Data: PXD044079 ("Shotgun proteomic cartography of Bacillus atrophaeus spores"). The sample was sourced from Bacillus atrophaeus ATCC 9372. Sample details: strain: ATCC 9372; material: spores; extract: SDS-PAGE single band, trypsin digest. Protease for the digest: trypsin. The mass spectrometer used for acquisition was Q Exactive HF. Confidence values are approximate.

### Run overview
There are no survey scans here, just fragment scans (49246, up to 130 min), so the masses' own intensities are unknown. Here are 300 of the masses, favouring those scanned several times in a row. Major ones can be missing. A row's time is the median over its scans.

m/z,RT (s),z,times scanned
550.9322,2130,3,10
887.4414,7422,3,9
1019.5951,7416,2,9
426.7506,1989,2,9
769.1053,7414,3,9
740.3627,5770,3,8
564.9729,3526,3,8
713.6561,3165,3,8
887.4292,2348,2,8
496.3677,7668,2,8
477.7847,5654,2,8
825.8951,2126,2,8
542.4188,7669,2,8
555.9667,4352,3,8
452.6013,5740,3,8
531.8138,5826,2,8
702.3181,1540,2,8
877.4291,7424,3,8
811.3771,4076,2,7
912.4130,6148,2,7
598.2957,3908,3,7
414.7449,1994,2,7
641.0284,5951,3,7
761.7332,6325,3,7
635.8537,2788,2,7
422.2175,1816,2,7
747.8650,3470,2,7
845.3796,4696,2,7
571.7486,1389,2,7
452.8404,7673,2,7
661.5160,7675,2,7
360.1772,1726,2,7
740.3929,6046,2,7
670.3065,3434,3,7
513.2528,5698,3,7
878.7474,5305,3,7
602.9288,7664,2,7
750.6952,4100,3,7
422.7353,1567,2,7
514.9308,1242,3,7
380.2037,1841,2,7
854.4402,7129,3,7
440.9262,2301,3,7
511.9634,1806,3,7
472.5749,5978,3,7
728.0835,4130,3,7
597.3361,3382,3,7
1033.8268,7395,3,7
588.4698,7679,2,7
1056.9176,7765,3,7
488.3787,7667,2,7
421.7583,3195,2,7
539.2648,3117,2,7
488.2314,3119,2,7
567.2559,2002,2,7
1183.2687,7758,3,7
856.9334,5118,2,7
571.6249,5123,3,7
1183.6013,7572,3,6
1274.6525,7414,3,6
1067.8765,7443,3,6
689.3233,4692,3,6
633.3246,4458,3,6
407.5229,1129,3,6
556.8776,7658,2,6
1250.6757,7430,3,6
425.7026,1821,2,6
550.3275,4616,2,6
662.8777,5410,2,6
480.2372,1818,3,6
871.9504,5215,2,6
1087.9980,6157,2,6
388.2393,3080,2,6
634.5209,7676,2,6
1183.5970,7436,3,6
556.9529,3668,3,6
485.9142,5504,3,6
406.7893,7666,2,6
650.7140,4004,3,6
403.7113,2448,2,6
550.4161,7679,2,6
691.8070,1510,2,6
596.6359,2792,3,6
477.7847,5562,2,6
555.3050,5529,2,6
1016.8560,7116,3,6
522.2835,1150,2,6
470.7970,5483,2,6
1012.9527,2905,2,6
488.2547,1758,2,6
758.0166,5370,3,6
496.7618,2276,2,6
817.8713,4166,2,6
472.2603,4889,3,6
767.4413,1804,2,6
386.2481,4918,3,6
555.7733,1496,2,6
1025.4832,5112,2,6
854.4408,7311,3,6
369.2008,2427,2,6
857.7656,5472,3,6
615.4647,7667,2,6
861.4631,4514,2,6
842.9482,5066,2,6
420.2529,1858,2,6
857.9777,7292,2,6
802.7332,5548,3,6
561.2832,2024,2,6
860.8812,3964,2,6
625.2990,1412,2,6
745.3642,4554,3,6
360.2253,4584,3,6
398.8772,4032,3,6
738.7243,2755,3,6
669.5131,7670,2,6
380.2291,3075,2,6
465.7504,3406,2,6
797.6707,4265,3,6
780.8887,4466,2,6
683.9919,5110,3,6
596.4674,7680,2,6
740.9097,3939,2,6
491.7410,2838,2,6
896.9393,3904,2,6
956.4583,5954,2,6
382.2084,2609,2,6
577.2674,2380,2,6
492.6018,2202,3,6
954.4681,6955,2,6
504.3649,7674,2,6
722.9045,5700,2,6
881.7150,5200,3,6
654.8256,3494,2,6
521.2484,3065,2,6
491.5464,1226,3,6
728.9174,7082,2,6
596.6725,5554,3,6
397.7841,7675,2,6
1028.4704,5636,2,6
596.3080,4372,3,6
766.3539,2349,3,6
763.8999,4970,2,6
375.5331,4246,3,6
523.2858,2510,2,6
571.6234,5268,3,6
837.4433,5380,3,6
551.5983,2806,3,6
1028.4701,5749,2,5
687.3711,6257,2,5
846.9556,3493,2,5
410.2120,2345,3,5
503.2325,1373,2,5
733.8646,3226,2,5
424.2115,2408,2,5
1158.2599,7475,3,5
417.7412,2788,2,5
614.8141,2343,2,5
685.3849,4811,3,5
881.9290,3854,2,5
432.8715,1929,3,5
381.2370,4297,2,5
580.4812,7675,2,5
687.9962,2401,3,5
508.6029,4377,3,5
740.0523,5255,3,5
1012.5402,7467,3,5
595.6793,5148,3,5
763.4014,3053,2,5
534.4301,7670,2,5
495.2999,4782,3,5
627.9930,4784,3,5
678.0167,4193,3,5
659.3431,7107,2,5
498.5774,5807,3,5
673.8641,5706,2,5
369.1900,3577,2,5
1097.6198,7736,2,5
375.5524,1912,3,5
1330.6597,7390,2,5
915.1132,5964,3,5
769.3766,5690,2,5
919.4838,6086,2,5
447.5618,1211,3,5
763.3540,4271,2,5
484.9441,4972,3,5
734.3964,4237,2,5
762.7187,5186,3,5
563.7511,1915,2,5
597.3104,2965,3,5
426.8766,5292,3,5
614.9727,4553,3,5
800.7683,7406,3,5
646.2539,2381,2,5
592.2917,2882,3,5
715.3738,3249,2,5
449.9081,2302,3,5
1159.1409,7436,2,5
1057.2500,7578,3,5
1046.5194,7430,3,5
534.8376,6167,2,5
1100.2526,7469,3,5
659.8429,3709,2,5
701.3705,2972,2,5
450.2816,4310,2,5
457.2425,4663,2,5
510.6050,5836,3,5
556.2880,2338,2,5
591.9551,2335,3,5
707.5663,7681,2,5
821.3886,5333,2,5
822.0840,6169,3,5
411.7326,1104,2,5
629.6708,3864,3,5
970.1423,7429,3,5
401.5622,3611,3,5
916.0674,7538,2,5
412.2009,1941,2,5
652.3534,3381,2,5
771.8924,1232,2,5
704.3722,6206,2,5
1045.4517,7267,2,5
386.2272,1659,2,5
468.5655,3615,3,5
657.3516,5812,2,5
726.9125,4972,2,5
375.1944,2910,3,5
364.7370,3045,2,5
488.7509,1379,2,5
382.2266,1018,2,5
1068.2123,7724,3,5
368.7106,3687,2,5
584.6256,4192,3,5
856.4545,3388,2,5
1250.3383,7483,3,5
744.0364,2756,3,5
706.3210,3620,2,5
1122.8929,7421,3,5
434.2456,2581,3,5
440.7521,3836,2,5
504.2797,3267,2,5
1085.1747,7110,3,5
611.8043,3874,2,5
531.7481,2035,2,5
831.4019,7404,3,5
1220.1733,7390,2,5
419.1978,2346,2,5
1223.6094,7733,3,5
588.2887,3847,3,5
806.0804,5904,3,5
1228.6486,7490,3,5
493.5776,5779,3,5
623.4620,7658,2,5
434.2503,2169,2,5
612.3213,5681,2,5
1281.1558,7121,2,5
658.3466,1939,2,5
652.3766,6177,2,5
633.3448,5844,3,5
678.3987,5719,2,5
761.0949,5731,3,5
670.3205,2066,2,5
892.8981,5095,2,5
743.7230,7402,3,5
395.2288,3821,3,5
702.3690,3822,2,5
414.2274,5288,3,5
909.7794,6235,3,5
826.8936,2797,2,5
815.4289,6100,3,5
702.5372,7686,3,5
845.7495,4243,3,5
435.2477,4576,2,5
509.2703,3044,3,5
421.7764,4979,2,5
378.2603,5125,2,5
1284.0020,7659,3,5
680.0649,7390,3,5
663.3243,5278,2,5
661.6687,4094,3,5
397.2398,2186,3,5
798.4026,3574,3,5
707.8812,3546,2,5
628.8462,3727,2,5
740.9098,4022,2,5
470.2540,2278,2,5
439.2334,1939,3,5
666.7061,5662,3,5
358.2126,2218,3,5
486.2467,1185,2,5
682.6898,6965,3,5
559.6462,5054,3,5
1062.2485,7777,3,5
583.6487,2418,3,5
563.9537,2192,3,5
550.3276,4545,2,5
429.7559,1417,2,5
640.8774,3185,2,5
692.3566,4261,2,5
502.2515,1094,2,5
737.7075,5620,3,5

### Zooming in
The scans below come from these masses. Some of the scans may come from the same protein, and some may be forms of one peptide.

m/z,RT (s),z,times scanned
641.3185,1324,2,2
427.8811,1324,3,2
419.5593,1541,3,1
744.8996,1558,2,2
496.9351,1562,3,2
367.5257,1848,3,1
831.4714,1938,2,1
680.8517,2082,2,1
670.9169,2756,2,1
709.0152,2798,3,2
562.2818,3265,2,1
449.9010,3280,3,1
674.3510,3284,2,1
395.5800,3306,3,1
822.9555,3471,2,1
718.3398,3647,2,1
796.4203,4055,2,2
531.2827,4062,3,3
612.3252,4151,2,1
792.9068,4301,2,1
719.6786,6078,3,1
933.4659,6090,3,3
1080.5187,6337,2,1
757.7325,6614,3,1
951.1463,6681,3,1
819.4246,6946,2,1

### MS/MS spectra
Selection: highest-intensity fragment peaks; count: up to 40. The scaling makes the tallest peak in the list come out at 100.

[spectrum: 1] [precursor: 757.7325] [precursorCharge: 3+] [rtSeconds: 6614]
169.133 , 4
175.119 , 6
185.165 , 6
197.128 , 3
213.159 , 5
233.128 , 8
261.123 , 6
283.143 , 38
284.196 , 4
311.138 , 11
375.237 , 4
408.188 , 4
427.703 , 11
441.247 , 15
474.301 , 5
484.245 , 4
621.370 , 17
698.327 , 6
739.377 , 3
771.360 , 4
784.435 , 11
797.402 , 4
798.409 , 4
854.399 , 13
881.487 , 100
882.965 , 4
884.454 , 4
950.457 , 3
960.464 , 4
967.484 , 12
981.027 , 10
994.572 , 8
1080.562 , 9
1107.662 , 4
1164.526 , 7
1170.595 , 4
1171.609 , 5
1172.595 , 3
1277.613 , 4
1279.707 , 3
Best match: YFPVKDQNGDLLPYFVTVR
Probability correct: 99%
Not ruled out: none close
Interpreted peaks: y1 at 175.119; y3 at 375.237; y4 at 474.301; y5 at 621.370; y6 at 784.435; y7 at 881.487; y7(2+) at 441.247; y8 at 994.572; y9 at 1107.662; y11 at 1279.707; y15(2+) at 882.965; y17(2+) at 981.027; b2 at 311.138; b3 at 408.188; b10 at 1164.526; b11 at 1277.613; a2 at 283.143; int PV-CO at 169.133; int PV at 197.128; int PY-CO at 233.128; int PY at 261.123

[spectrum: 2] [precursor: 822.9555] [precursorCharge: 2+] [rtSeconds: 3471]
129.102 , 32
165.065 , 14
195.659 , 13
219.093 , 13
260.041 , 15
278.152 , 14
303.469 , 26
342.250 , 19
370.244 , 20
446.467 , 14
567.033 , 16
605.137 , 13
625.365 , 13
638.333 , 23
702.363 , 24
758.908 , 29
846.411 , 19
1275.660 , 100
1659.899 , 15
Best match: KLGAPGFKETAEALGR
Probability correct: 60%
Not ruled out: none of these 40%
Interpreted peaks: y12 at 1275.660; y12(2+) at 638.333; y14(2+) at 702.363; y15(2+) at 758.908; b4 at 370.244; a4 at 342.250

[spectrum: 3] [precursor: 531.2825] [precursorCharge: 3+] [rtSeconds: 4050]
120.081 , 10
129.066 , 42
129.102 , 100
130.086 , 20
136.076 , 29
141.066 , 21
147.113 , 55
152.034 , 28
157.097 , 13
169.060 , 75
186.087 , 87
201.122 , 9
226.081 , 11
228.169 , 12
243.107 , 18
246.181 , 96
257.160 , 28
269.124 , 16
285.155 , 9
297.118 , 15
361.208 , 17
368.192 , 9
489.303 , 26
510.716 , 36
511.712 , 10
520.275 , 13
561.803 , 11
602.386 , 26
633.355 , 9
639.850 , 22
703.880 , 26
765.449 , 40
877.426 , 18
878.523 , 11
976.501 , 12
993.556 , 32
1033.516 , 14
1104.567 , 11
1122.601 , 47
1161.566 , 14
Best match: GQGAGVEDLYIKDVK
Probability correct: 99%
Not ruled out: none close
Interpreted peaks: y1 at 147.113; y2 at 246.181; y3 at 361.208; y4 at 489.303; y5 at 602.386; y6 at 765.449; y8 at 993.556; y9 at 1122.601; y9(2+) at 561.803; y11(2+) at 639.850; y13(2+) at 703.880; b2 at 186.087; b3 at 243.107; y1-H2O at 129.102; y1-NH3 at 130.086; y2-H2O at 228.169; b2-NH3 at 169.060; b3-NH3 at 226.081; b4-NH3 at 297.118; int GA at 129.066; int GV at 157.097; int GAGV at 285.155; int YIKD at 520.275; imm(Y) at 136.076

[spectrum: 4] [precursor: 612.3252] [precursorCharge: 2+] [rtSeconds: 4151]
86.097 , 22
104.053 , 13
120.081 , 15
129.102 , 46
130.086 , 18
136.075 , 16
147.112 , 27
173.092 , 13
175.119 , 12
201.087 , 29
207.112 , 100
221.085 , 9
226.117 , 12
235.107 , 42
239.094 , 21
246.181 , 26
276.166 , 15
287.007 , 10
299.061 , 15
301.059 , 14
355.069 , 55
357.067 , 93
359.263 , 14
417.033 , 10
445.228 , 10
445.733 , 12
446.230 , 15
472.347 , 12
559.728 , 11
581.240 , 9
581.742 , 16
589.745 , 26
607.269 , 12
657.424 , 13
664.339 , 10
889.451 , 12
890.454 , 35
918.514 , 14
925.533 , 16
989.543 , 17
Best match: SFANM[Oxidation]NALIVK
Probability correct: 99%
Not ruled out: none close
Interpreted peaks: y1 at 147.112; y2 at 246.181; y3 at 359.263; y4 at 472.347; y6 at 657.424; y8 at 918.514; y9 at 989.543; b2 at 235.107; y1-H2O at 129.102; y1-NH3 at 130.086; a2 at 207.112; imm(L/I) at 86.097; imm(M) at 104.053; imm(F) at 120.081

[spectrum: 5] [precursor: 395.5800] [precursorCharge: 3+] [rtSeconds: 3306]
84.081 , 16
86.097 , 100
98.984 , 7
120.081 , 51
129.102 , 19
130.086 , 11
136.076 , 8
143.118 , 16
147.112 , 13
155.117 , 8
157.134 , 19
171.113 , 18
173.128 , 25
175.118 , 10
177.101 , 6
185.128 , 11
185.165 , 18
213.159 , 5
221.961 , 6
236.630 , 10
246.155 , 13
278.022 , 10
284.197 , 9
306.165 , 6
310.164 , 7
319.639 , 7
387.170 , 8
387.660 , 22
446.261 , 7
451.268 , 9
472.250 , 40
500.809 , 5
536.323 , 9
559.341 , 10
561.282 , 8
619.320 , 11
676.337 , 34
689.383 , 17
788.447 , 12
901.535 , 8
Best match: LAVLVKDVAEK
Probability correct: 99%
Not ruled out: none close
Interpreted peaks: y1 at 147.112; y4 at 446.261; y5 at 561.282; y6 at 689.383; y7 at 788.447; y8 at 901.535; y8(2+) at 451.268; y9(2+) at 500.809; y10(2+) at 536.323; b2 at 185.128; b3 at 284.197; y1-H2O at 129.102; y1-NH3 at 130.086; a2 at 157.134; imm(K-NH3) at 84.081; imm(L/I) at 86.097

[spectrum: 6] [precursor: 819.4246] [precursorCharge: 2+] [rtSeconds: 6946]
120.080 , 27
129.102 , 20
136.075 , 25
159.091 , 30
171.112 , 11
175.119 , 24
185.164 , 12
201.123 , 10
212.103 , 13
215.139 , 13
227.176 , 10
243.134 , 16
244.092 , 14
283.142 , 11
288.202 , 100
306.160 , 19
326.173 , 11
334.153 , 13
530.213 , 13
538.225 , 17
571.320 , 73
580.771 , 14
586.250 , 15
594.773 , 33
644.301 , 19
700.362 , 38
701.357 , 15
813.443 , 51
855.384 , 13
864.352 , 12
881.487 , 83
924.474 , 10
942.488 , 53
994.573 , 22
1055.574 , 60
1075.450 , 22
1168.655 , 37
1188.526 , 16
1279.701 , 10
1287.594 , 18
Best match: DQNGDLLPYFVTVR isolated at M+1
Probability correct: 75%
Not ruled out: none of these 25%
Interpreted peaks: y1 at 175.119; y7 at 881.487; y8 at 994.573; y11 at 1279.701; b2 at 244.092; imm(F) at 120.080; imm(Y) at 136.075

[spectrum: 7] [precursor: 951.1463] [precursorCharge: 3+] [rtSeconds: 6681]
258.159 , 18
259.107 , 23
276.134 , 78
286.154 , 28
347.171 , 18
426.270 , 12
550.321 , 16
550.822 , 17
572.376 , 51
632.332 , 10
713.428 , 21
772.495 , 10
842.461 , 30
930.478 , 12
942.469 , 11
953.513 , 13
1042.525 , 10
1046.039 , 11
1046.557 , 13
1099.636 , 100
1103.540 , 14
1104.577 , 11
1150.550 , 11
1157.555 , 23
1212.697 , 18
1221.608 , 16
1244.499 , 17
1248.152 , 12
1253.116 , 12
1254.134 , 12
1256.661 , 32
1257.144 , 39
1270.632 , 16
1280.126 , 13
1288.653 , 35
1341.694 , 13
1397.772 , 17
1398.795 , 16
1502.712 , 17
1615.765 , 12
Best match: unidentified

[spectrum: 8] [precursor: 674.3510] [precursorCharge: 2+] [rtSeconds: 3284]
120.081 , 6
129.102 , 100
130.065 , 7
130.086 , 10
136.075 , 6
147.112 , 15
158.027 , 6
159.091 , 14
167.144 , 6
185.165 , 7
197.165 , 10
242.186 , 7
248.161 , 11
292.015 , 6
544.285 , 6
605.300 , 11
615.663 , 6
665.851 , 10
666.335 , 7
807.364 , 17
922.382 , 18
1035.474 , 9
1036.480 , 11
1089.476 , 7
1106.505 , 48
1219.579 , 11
Best match: KIALDSDGNWTK
Probability correct: 99%
Not ruled out: none close
Interpreted peaks: y1 at 147.112; y2 at 248.161; y5 at 605.300; y7 at 807.364; y8 at 922.382; y9 at 1035.474; y10 at 1106.505; y11 at 1219.579; b2 at 242.186; y1-H2O at 129.102; y1-NH3 at 130.086; y10-NH3 at 1089.476; imm(W) at 159.091; y9+i at 1036.480

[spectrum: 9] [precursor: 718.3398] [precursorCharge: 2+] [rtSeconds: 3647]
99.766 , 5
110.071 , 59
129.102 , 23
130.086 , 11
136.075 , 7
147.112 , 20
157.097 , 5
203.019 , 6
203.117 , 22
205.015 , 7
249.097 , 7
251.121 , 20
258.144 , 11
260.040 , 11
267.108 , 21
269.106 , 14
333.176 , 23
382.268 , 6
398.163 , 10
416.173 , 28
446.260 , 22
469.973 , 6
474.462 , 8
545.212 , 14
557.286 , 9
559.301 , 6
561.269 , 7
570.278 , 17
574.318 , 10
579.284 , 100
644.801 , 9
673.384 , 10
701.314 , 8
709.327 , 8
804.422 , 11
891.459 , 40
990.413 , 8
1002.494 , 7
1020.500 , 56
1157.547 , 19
Best match: FMHESMVQLGEK
Probability correct: 99%
Not ruled out: none close
Interpreted peaks: y1 at 147.112; y3 at 333.176; y4 at 446.260; y5 at 574.318; y6 at 673.384; y7 at 804.422; y8 at 891.459; y9 at 1020.500; y10 at 1157.547; y10(2+) at 579.284; y11(2+) at 644.801; b3 at 416.173; b4 at 545.212; b8 at 990.413; y1-H2O at 129.102; y1-NH3 at 130.086; y2-H2O at 258.144; y5-NH3 at 557.286; y9-H2O at 1002.494; y10-H2O(2+) at 570.278; b3-H2O at 398.163; a2 at 251.121; prec-H2O(2+) at 709.327; int HE-H2O at 249.097; int HE at 267.108; int MH at 269.106; imm(H) at 110.071

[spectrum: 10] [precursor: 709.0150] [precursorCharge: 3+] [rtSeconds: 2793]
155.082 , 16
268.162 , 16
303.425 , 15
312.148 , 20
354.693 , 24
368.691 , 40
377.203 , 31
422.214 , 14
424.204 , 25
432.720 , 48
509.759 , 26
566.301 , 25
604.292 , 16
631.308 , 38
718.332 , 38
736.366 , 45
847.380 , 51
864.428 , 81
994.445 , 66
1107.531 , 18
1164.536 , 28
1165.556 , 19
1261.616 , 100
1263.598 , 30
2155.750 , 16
Best match: KGEHGNIQPGLFENEQEAK
Probability correct: 99%
Not ruled out: none close
Interpreted peaks: y5 at 604.292; y6 at 718.332; y7 at 847.380; y8 at 994.445; y9 at 1107.531; y10 at 1164.536; y11 at 1261.616; y11(2+) at 631.308; b6(2+) at 312.148; b7 at 736.366; b7(2+) at 368.691; b8 at 864.428; b8(2+) at 432.720; b10(2+) at 509.759; b11(2+) at 566.301; b8-NH3(2+) at 424.204; int PG at 155.082; int HGNI at 422.214

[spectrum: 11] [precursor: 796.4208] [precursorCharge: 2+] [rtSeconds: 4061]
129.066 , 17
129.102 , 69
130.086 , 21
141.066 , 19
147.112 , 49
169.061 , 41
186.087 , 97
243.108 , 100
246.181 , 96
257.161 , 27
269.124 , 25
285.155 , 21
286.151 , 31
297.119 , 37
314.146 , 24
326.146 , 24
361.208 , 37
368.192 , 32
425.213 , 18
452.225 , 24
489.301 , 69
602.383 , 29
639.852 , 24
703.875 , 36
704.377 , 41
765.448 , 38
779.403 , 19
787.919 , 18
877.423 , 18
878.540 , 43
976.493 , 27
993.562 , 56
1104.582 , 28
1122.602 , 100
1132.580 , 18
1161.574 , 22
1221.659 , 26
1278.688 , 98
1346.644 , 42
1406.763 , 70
Same neutral mass as scan 3, at another charge and at about the same time. Recurring here: scan 3's y3, y4, y5, y6, y8, y9, y11(2+) and y13(2+).
Best match: GQGAGVEDLYIKDVK
Probability correct: 99%
Not ruled out: none close
Interpreted peaks: y1 at 147.112; y2 at 246.181; y3 at 361.208; y4 at 489.301; y5 at 602.383; y6 at 765.448; y7 at 878.540; y8 at 993.562; y9 at 1122.602; y10 at 1221.659; y11 at 1278.688; y11(2+) at 639.852; y13 at 1406.763; y13(2+) at 703.875; b2 at 186.087; b3 at 243.108; b4 at 314.146; b13 at 1346.644; y1-H2O at 129.102; y1-NH3 at 130.086; y9-H2O at 1104.582; b2-NH3 at 169.061; b4-NH3 at 297.119; b6-H2O at 452.225; a4 at 286.151; int GA at 129.066; int GAGV at 285.155; y13(2+)+i at 704.377

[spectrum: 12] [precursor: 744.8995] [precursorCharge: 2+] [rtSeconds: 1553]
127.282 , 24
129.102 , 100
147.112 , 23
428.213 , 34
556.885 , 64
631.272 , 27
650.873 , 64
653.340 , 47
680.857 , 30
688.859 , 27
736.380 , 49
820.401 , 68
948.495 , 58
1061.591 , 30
Best match: LADQLKADEETKK
Probability correct: 90%
Not ruled out: none close
Interpreted peaks: y1 at 147.112; y7 at 820.401; y8 at 948.495; b4 at 428.213; y1-H2O at 129.102; prec-NH3(2+) at 736.380

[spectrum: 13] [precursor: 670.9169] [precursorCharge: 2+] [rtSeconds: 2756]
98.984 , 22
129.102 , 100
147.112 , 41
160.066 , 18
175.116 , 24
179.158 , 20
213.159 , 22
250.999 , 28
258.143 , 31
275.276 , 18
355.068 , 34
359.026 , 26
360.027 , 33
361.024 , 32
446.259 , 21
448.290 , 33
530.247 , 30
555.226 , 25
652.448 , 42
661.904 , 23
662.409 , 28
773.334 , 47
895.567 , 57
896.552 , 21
Best match: RLAVLVKDVAEK
Probability correct: 90%
Not ruled out: none close
Interpreted peaks: y1 at 147.112; y4 at 446.259; b6 at 652.448; b8 at 895.567; b8(2+) at 448.290; y1-H2O at 129.102; y2-H2O at 258.143; prec-H2O(2+) at 661.904; prec-NH3(2+) at 662.409

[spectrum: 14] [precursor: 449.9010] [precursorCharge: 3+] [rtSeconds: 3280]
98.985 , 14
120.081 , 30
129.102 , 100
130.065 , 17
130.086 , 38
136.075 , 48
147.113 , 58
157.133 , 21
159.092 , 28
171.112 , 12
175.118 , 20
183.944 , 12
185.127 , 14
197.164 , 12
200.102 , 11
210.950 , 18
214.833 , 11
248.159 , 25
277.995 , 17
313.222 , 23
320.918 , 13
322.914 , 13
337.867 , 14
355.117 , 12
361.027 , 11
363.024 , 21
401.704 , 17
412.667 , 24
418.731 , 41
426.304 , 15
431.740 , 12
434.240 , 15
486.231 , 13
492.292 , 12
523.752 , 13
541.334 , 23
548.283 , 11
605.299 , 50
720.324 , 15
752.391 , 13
Same neutral mass as scan 8, at another charge and at about the same time. Shared peaks include that scan's y1, y2 and y5.
Best match: KIALDSDGNWTK
Probability correct: 99%
Not ruled out: none close
Interpreted peaks: y1 at 147.113; y2 at 248.159; y3 at 434.240; y4 at 548.283; y5 at 605.299; y6 at 720.324; b3 at 313.222; b4 at 426.304; b5 at 541.334; y1-H2O at 129.102; y1-NH3 at 130.086; imm(W) at 159.092

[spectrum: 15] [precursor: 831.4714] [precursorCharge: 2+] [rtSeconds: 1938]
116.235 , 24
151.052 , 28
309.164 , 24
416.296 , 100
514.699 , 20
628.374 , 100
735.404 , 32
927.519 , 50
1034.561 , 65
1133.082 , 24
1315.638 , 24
Best match: LKEQHVIADPDIRK
Probability correct: 60%
Not ruled out: none of these 40%
Interpreted peaks: y3 at 416.296; y5 at 628.374; y8 at 927.519; b6 at 735.404; b9 at 1034.561

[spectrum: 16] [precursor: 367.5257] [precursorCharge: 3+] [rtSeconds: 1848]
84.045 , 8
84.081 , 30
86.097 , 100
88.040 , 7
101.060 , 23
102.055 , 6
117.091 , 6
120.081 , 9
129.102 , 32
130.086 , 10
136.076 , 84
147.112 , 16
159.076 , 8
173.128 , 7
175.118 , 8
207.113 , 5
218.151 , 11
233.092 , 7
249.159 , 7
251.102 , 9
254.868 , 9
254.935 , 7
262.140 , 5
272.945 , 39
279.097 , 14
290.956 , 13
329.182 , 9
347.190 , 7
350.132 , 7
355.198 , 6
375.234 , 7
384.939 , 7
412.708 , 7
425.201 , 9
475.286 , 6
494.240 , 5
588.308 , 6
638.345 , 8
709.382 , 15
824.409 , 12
Best match: LYDAYKEAK
Probability correct: 99%
Not ruled out: none close
Interpreted peaks: y1 at 147.112; y2 at 218.151; y3 at 347.190; y4 at 475.286; y5 at 638.345; y6 at 709.382; y6(2+) at 355.198; y7 at 824.409; y7(2+) at 412.708; y8(2+) at 494.240; y1-H2O at 129.102; y1-NH3 at 130.086; y3-H2O at 329.182; a2 at 249.159; int YD-CO at 251.102; int YD at 279.097; int YDA at 350.132; imm(E-H2O) at 84.045; imm(K-NH3) at 84.081; imm(L/I) at 86.097; imm(D) at 88.040; imm(E) at 102.055; imm(Y) at 136.076

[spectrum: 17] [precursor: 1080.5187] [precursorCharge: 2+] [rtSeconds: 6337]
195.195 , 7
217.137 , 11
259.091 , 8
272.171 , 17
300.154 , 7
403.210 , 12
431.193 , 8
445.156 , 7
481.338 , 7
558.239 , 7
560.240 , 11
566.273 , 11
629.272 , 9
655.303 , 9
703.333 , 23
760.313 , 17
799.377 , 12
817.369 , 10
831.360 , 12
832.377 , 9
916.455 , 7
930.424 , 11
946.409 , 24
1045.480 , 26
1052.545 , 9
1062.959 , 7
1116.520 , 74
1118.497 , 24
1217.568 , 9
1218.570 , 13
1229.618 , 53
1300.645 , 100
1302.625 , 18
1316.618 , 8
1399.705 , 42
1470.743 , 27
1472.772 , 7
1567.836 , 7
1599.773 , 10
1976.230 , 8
Best match: MLGEEEAVAIAVNEHYMPR isolated at M+1
Probability correct: 99%
Not ruled out: none close
Interpreted peaks: y2 at 272.171; y3 at 403.210; y4 at 566.273; y5 at 703.333; y6 at 832.377; y7 at 946.409; y8 at 1045.480; y9 at 1116.520; y10 at 1229.618; y11 at 1300.645; y12 at 1399.705; y13 at 1470.743; y14 at 1599.773; b4 at 431.193; b5 at 560.240; b7 at 760.313; b9 at 930.424; a2 at 217.137; int EE at 259.091; int LGE at 300.154; int GEEE at 445.156

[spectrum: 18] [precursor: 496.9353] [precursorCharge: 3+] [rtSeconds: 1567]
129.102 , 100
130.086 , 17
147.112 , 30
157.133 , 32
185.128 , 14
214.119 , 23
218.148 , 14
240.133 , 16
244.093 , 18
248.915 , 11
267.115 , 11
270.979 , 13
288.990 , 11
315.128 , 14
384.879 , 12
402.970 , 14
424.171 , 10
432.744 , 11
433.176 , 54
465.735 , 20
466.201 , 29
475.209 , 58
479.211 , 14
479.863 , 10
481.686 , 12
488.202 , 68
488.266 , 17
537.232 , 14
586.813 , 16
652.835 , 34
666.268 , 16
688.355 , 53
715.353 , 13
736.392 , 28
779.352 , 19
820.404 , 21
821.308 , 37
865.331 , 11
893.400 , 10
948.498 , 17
Same neutral mass as scan 12, in a different charge state and at about the same time. The peaks in common include scan 12's y1, y7 and y8.
Best match: LADQLKADEETKK
Probability correct: 90%
Not ruled out: none close
Interpreted peaks: y1 at 147.112; y7 at 820.404; y8 at 948.498; y11(2+) at 652.835; y12(2+) at 688.355; b2 at 185.128; y1-H2O at 129.102; y1-NH3 at 130.086; y4-NH3 at 488.266; y10-NH3(2+) at 586.813; a2 at 157.133; int ADQ at 315.128

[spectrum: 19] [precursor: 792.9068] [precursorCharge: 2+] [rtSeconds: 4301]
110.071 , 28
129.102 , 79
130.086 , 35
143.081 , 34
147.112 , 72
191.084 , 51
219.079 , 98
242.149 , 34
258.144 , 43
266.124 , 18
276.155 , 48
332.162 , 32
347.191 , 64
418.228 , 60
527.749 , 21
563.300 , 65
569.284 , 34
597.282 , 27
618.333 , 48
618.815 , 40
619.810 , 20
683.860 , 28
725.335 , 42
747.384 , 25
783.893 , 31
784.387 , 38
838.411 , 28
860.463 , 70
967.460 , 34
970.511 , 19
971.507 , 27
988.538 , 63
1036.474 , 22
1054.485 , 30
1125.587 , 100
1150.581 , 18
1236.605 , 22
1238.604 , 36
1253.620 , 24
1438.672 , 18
Best match: SMIQHQLESIAAEK
Probability correct: 99%
Not ruled out: none close
Interpreted peaks: y1 at 147.112; y2 at 276.155; y3 at 347.191; y4 at 418.228; y7 at 747.384; y8 at 860.463; y9 at 988.538; y10 at 1125.587; y10(2+) at 563.300; y11 at 1253.620; y12(2+) at 683.860; b2 at 219.079; b3 at 332.162; b5 at 597.282; b6 at 725.335; b7 at 838.411; b8 at 967.460; b9 at 1054.485; b9(2+) at 527.749; b11 at 1238.604; b11(2+) at 619.810; b13 at 1438.672; y1-H2O at 129.102; y1-NH3 at 130.086; y2-H2O at 258.144; y9-H2O at 970.511; y9-NH3 at 971.507; y11-NH3 at 1236.605; y11-H2O(2+) at 618.333; y11-NH3(2+) at 618.815; b9-H2O at 1036.474; a2 at 191.084; a5 at 569.284; prec-H2O(2+) at 783.893; prec-NH3(2+) at 784.387; int AA at 143.081; int IQ at 242.149; int QH at 266.124; imm(H) at 110.071

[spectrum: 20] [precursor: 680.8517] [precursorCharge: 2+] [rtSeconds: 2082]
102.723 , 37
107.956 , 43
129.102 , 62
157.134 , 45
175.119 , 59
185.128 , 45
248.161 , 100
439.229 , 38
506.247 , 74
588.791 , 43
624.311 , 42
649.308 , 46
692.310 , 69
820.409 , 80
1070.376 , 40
Compared with scan 18, the neutral mass is about 128.10 Da lighter. The peaks in common include that scan's b2. Moved by the same mass, divided by the ion's charge: scan 18's y7 to 692.310 (y6 here), y8 to 820.409 (y7 here), y11(2+) to 588.791 (y10(2+) here), y12(2+) to 624.311 (y11(2+) here).
Best match: LADQLKADEETK
Probability correct: 99%
Not ruled out: none close
Interpreted peaks: y2 at 248.161; y4 at 506.247; y6 at 692.310; y7 at 820.409; y10(2+) at 588.791; y11(2+) at 624.311; b2 at 185.128; y1-H2O at 129.102; a2 at 157.134

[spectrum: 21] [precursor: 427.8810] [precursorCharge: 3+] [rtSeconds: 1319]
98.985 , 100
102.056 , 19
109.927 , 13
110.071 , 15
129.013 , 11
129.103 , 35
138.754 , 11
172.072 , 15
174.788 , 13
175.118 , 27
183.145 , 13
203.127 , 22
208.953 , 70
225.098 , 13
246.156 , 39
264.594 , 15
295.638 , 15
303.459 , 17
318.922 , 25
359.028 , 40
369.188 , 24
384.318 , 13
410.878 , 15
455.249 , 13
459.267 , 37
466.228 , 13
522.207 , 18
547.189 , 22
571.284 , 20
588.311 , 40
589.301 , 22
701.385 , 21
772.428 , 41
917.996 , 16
Best match: NGNSHAIENVAR
Probability correct: 99%
Not ruled out: none close
Interpreted peaks: y1 at 175.118; y2 at 246.156; y4 at 459.267; y5 at 588.311; y6 at 701.385; y7 at 772.428; y8(2+) at 455.249; b2 at 172.072; y5-NH3 at 571.284; imm(E) at 102.056; imm(H) at 110.071

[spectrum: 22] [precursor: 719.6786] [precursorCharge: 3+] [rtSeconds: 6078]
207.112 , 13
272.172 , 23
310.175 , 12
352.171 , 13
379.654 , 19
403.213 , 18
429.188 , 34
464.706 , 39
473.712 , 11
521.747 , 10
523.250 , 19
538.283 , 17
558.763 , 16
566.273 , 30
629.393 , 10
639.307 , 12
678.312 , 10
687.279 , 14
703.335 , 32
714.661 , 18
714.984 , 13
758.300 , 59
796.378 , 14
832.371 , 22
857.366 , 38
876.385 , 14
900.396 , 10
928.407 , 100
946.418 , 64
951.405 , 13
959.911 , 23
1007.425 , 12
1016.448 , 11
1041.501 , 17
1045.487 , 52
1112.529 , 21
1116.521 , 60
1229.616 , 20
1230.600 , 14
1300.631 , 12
Best match: M[Oxidation]LGE[Dehydrated]EEAVAIAVNEHYMPR
Probability correct: 30%
Not ruled out: M[Oxidation]LGEE[Dehydrated]EAVAIAVNEHYMPR 30%; M[Oxidation]LGEEE[Dehydrated]AVAIAVNEHYMPR 30%
These differ only in where the modification sits.
Interpreted peaks, taking the likeliest candidate: y2 at 272.172; y3 at 403.213; y4 at 566.273; y5 at 703.335; y5(2+) at 352.171; y6 at 832.371; y7 at 946.418; y7(2+) at 473.712; y8 at 1045.487; y8(2+) at 523.250; y9 at 1116.521; y9(2+) at 558.763; y10 at 1229.616; y11 at 1300.631; b4 at 429.188; b6 at 687.279; b7 at 758.300; b8 at 857.366; b9 at 928.407; b10 at 1041.501; b11 at 1112.529; b15(2+) at 796.378; y7-H2O(2+) at 464.706

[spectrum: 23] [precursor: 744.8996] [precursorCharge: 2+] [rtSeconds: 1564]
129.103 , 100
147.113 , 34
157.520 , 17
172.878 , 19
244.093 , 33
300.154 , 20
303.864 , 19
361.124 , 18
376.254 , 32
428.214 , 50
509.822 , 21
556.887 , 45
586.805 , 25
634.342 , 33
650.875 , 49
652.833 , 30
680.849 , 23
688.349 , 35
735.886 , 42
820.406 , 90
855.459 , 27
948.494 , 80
Same precursor as scan 12 and at about the same time. Recurring here: scan 12's b4, y1, y7 and y8.
Best match: LADQLKADEETKK
Probability correct: 99%
Not ruled out: none close
Interpreted peaks: y1 at 147.113; y3 at 376.254; y5 at 634.342; y7 at 820.406; y8 at 948.494; y11(2+) at 652.833; y12(2+) at 688.349; b3 at 300.154; b4 at 428.214; b8 at 855.459; y1-H2O at 129.103; y10-NH3(2+) at 586.805; prec-H2O(2+) at 735.886; int DQ at 244.093

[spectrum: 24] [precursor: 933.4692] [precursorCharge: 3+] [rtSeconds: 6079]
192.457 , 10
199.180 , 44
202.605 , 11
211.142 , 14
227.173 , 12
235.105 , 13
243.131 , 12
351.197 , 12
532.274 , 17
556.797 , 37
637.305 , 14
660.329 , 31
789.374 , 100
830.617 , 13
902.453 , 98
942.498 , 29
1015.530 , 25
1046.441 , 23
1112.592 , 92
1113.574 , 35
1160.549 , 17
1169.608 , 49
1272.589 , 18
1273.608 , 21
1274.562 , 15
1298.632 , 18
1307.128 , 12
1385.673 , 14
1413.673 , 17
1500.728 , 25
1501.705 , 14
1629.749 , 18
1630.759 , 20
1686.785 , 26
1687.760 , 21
Best match: LIGATSHYVTNDLDEGPIIEQDIER
Probability correct: 90%
Not ruled out: none close
Interpreted peaks: y4 at 532.274; y5 at 660.329; y6 at 789.374; y7 at 902.453; y8 at 1015.530; y9 at 1112.592; y9(2+) at 556.797; y10 at 1169.608; y11 at 1298.632; y12 at 1413.673; b2 at 227.173; b9 at 942.498; b13 at 1385.673; b14 at 1500.728; b15 at 1629.749; b16 at 1686.785; a2 at 199.180; int PI at 211.142; int IE at 243.131; b15+i at 1630.759

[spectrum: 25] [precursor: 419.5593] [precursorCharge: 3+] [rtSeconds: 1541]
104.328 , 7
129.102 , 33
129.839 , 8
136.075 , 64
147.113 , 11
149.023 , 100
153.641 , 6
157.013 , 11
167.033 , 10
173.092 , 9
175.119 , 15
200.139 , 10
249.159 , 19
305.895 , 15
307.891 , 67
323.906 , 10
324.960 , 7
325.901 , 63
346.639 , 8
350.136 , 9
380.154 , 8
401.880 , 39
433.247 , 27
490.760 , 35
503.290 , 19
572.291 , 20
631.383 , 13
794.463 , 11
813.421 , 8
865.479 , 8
Relative to scan 16, this peptide measures about 156.10 Da heavier. Shifted by that mass, divided by the ion's charge: scan 16's y3 to 503.290 (y4 here), y4 to 631.383 (y5 here), y6 to 865.479 (y7 here), y6(2+) to 433.247 (y7(2+) here), y7(2+) to 490.760 (y8(2+) here).
Best match: LYDAYKEAKR
Probability correct: 99%
Not ruled out: none close
Interpreted peaks: y1 at 175.119; y4 at 503.290; y5 at 631.383; y7 at 865.479; y7(2+) at 433.247; y8(2+) at 490.760; y9(2+) at 572.291; a2 at 249.159; int YDA at 350.136; imm(Y) at 136.075

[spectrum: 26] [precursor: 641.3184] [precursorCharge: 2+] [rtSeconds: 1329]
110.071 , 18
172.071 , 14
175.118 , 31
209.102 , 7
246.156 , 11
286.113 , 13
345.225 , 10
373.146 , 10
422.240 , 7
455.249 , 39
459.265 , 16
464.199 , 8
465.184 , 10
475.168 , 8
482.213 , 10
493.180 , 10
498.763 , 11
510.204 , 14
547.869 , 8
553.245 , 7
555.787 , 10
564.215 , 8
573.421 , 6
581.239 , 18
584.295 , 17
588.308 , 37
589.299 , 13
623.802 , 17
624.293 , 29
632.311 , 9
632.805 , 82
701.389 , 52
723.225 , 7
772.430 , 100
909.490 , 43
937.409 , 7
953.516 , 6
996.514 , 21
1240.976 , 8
Same neutral mass as scan 21, at another charge and at about the same time. Shared peaks include that scan's b2, y1, y2, y4, y5, y6, y7 and y8(2+).
Best match: NGNSHAIENVAR
Probability correct: 99%
Not ruled out: none close
Interpreted peaks: y1 at 175.118; y2 at 246.156; y3 at 345.225; y4 at 459.265; y5 at 588.308; y6 at 701.389; y7 at 772.430; y8 at 909.490; y8(2+) at 455.249; y9 at 996.514; y9(2+) at 498.763; y10(2+) at 555.787; y11(2+) at 584.295; b2 at 172.071; b3 at 286.113; b4 at 373.146; b5 at 510.204; b6 at 581.239; b9 at 937.409; b5-NH3 at 493.180; b6-NH3 at 564.215; a5 at 482.213; a6 at 553.245; prec-H2O(2+) at 632.311; prec-NH3(2+) at 632.805; int HA at 209.102; imm(H) at 110.071

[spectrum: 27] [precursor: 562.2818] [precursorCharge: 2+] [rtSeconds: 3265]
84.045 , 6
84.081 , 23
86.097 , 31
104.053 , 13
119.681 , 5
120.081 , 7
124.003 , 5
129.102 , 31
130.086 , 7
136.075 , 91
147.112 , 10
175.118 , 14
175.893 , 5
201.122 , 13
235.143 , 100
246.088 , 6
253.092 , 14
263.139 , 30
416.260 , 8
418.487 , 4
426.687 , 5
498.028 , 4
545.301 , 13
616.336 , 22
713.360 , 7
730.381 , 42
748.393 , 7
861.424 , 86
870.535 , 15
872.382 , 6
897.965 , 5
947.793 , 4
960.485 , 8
Best match: YVMNAEQIR
Probability correct: 99%
Not ruled out: none close
Interpreted peaks: y1 at 175.118; y3 at 416.260; y4 at 545.301; y5 at 616.336; y6 at 730.381; y7 at 861.424; y8 at 960.485; b2 at 263.139; y6-NH3 at 713.360; a2 at 235.143; int MN at 246.088; imm(E-H2O) at 84.045; imm(L/I) at 86.097; imm(M) at 104.053; imm(Y) at 136.075

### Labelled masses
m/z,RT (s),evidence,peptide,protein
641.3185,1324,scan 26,NGNSHAIENVAR,glyS
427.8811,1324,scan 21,NGNSHAIENVAR,glyS
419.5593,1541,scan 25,LYDAYKEAKR,glyS
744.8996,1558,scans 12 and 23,LADQLKADEETKK,glyS
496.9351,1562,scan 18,LADQLKADEETKK,glyS
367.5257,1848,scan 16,LYDAYKEAK,glyS
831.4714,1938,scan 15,LKEQHVIADPDIRK (uncertain),"glyS, if the peptide is right"
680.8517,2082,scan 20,LADQLKADEETK,glyS
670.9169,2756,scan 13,RLAVLVKDVAEK,glyS
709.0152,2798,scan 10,KGEHGNIQPGLFENEQEAK,glyS
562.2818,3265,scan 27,YVMNAEQIR,glyS
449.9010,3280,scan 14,KIALDSDGNWTK,glyS
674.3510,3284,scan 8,KIALDSDGNWTK,glyS
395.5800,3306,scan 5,LAVLVKDVAEK,glyS
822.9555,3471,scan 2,KLGAPGFKETAEALGR (uncertain),"glyS, if the peptide is right"
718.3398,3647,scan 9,FMHESMVQLGEK,glyS
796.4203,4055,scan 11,GQGAGVEDLYIKDVK,glyS
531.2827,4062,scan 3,GQGAGVEDLYIKDVK,glyS
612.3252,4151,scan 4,SFANM[Oxidation]NALIVK,glyS
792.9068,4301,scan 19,SMIQHQLESIAAEK,glyS
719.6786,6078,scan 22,M[Oxidation]LGE[Dehydrated]EEAVAIAVNEHYMPR (site uncertain),glyS
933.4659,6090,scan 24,LIGATSHYVTNDLDEGPIIEQDIER,purU
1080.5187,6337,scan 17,MLGEEEAVAIAVNEHYMPR isolated at M+1,glyS
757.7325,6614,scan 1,YFPVKDQNGDLLPYFVTVR,glyS
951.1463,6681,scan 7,unlabelled,-
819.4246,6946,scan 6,DQNGDLLPYFVTVR isolated at M+1 (uncertain),"glyS, if the peptide is right"

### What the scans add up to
- Scans 1, 3, 4, 5, 8, 9, 10, 11, 12, 13, 14, 16, 17, 18, 19, 20, 21, 22, 23, 25, 26 and 27: 16 peptides of Glycine--tRNA ligase beta subunit (glyS, A0ABM5LYU8). These scans cover residues 19-30, 53-64, 78-89, 97-111, 221-234, 284-314, 372-384, 419-437, 525-533, 583-611 and 669-679 of its 679 residues. Scans 2, 6 and 15 may belong here too.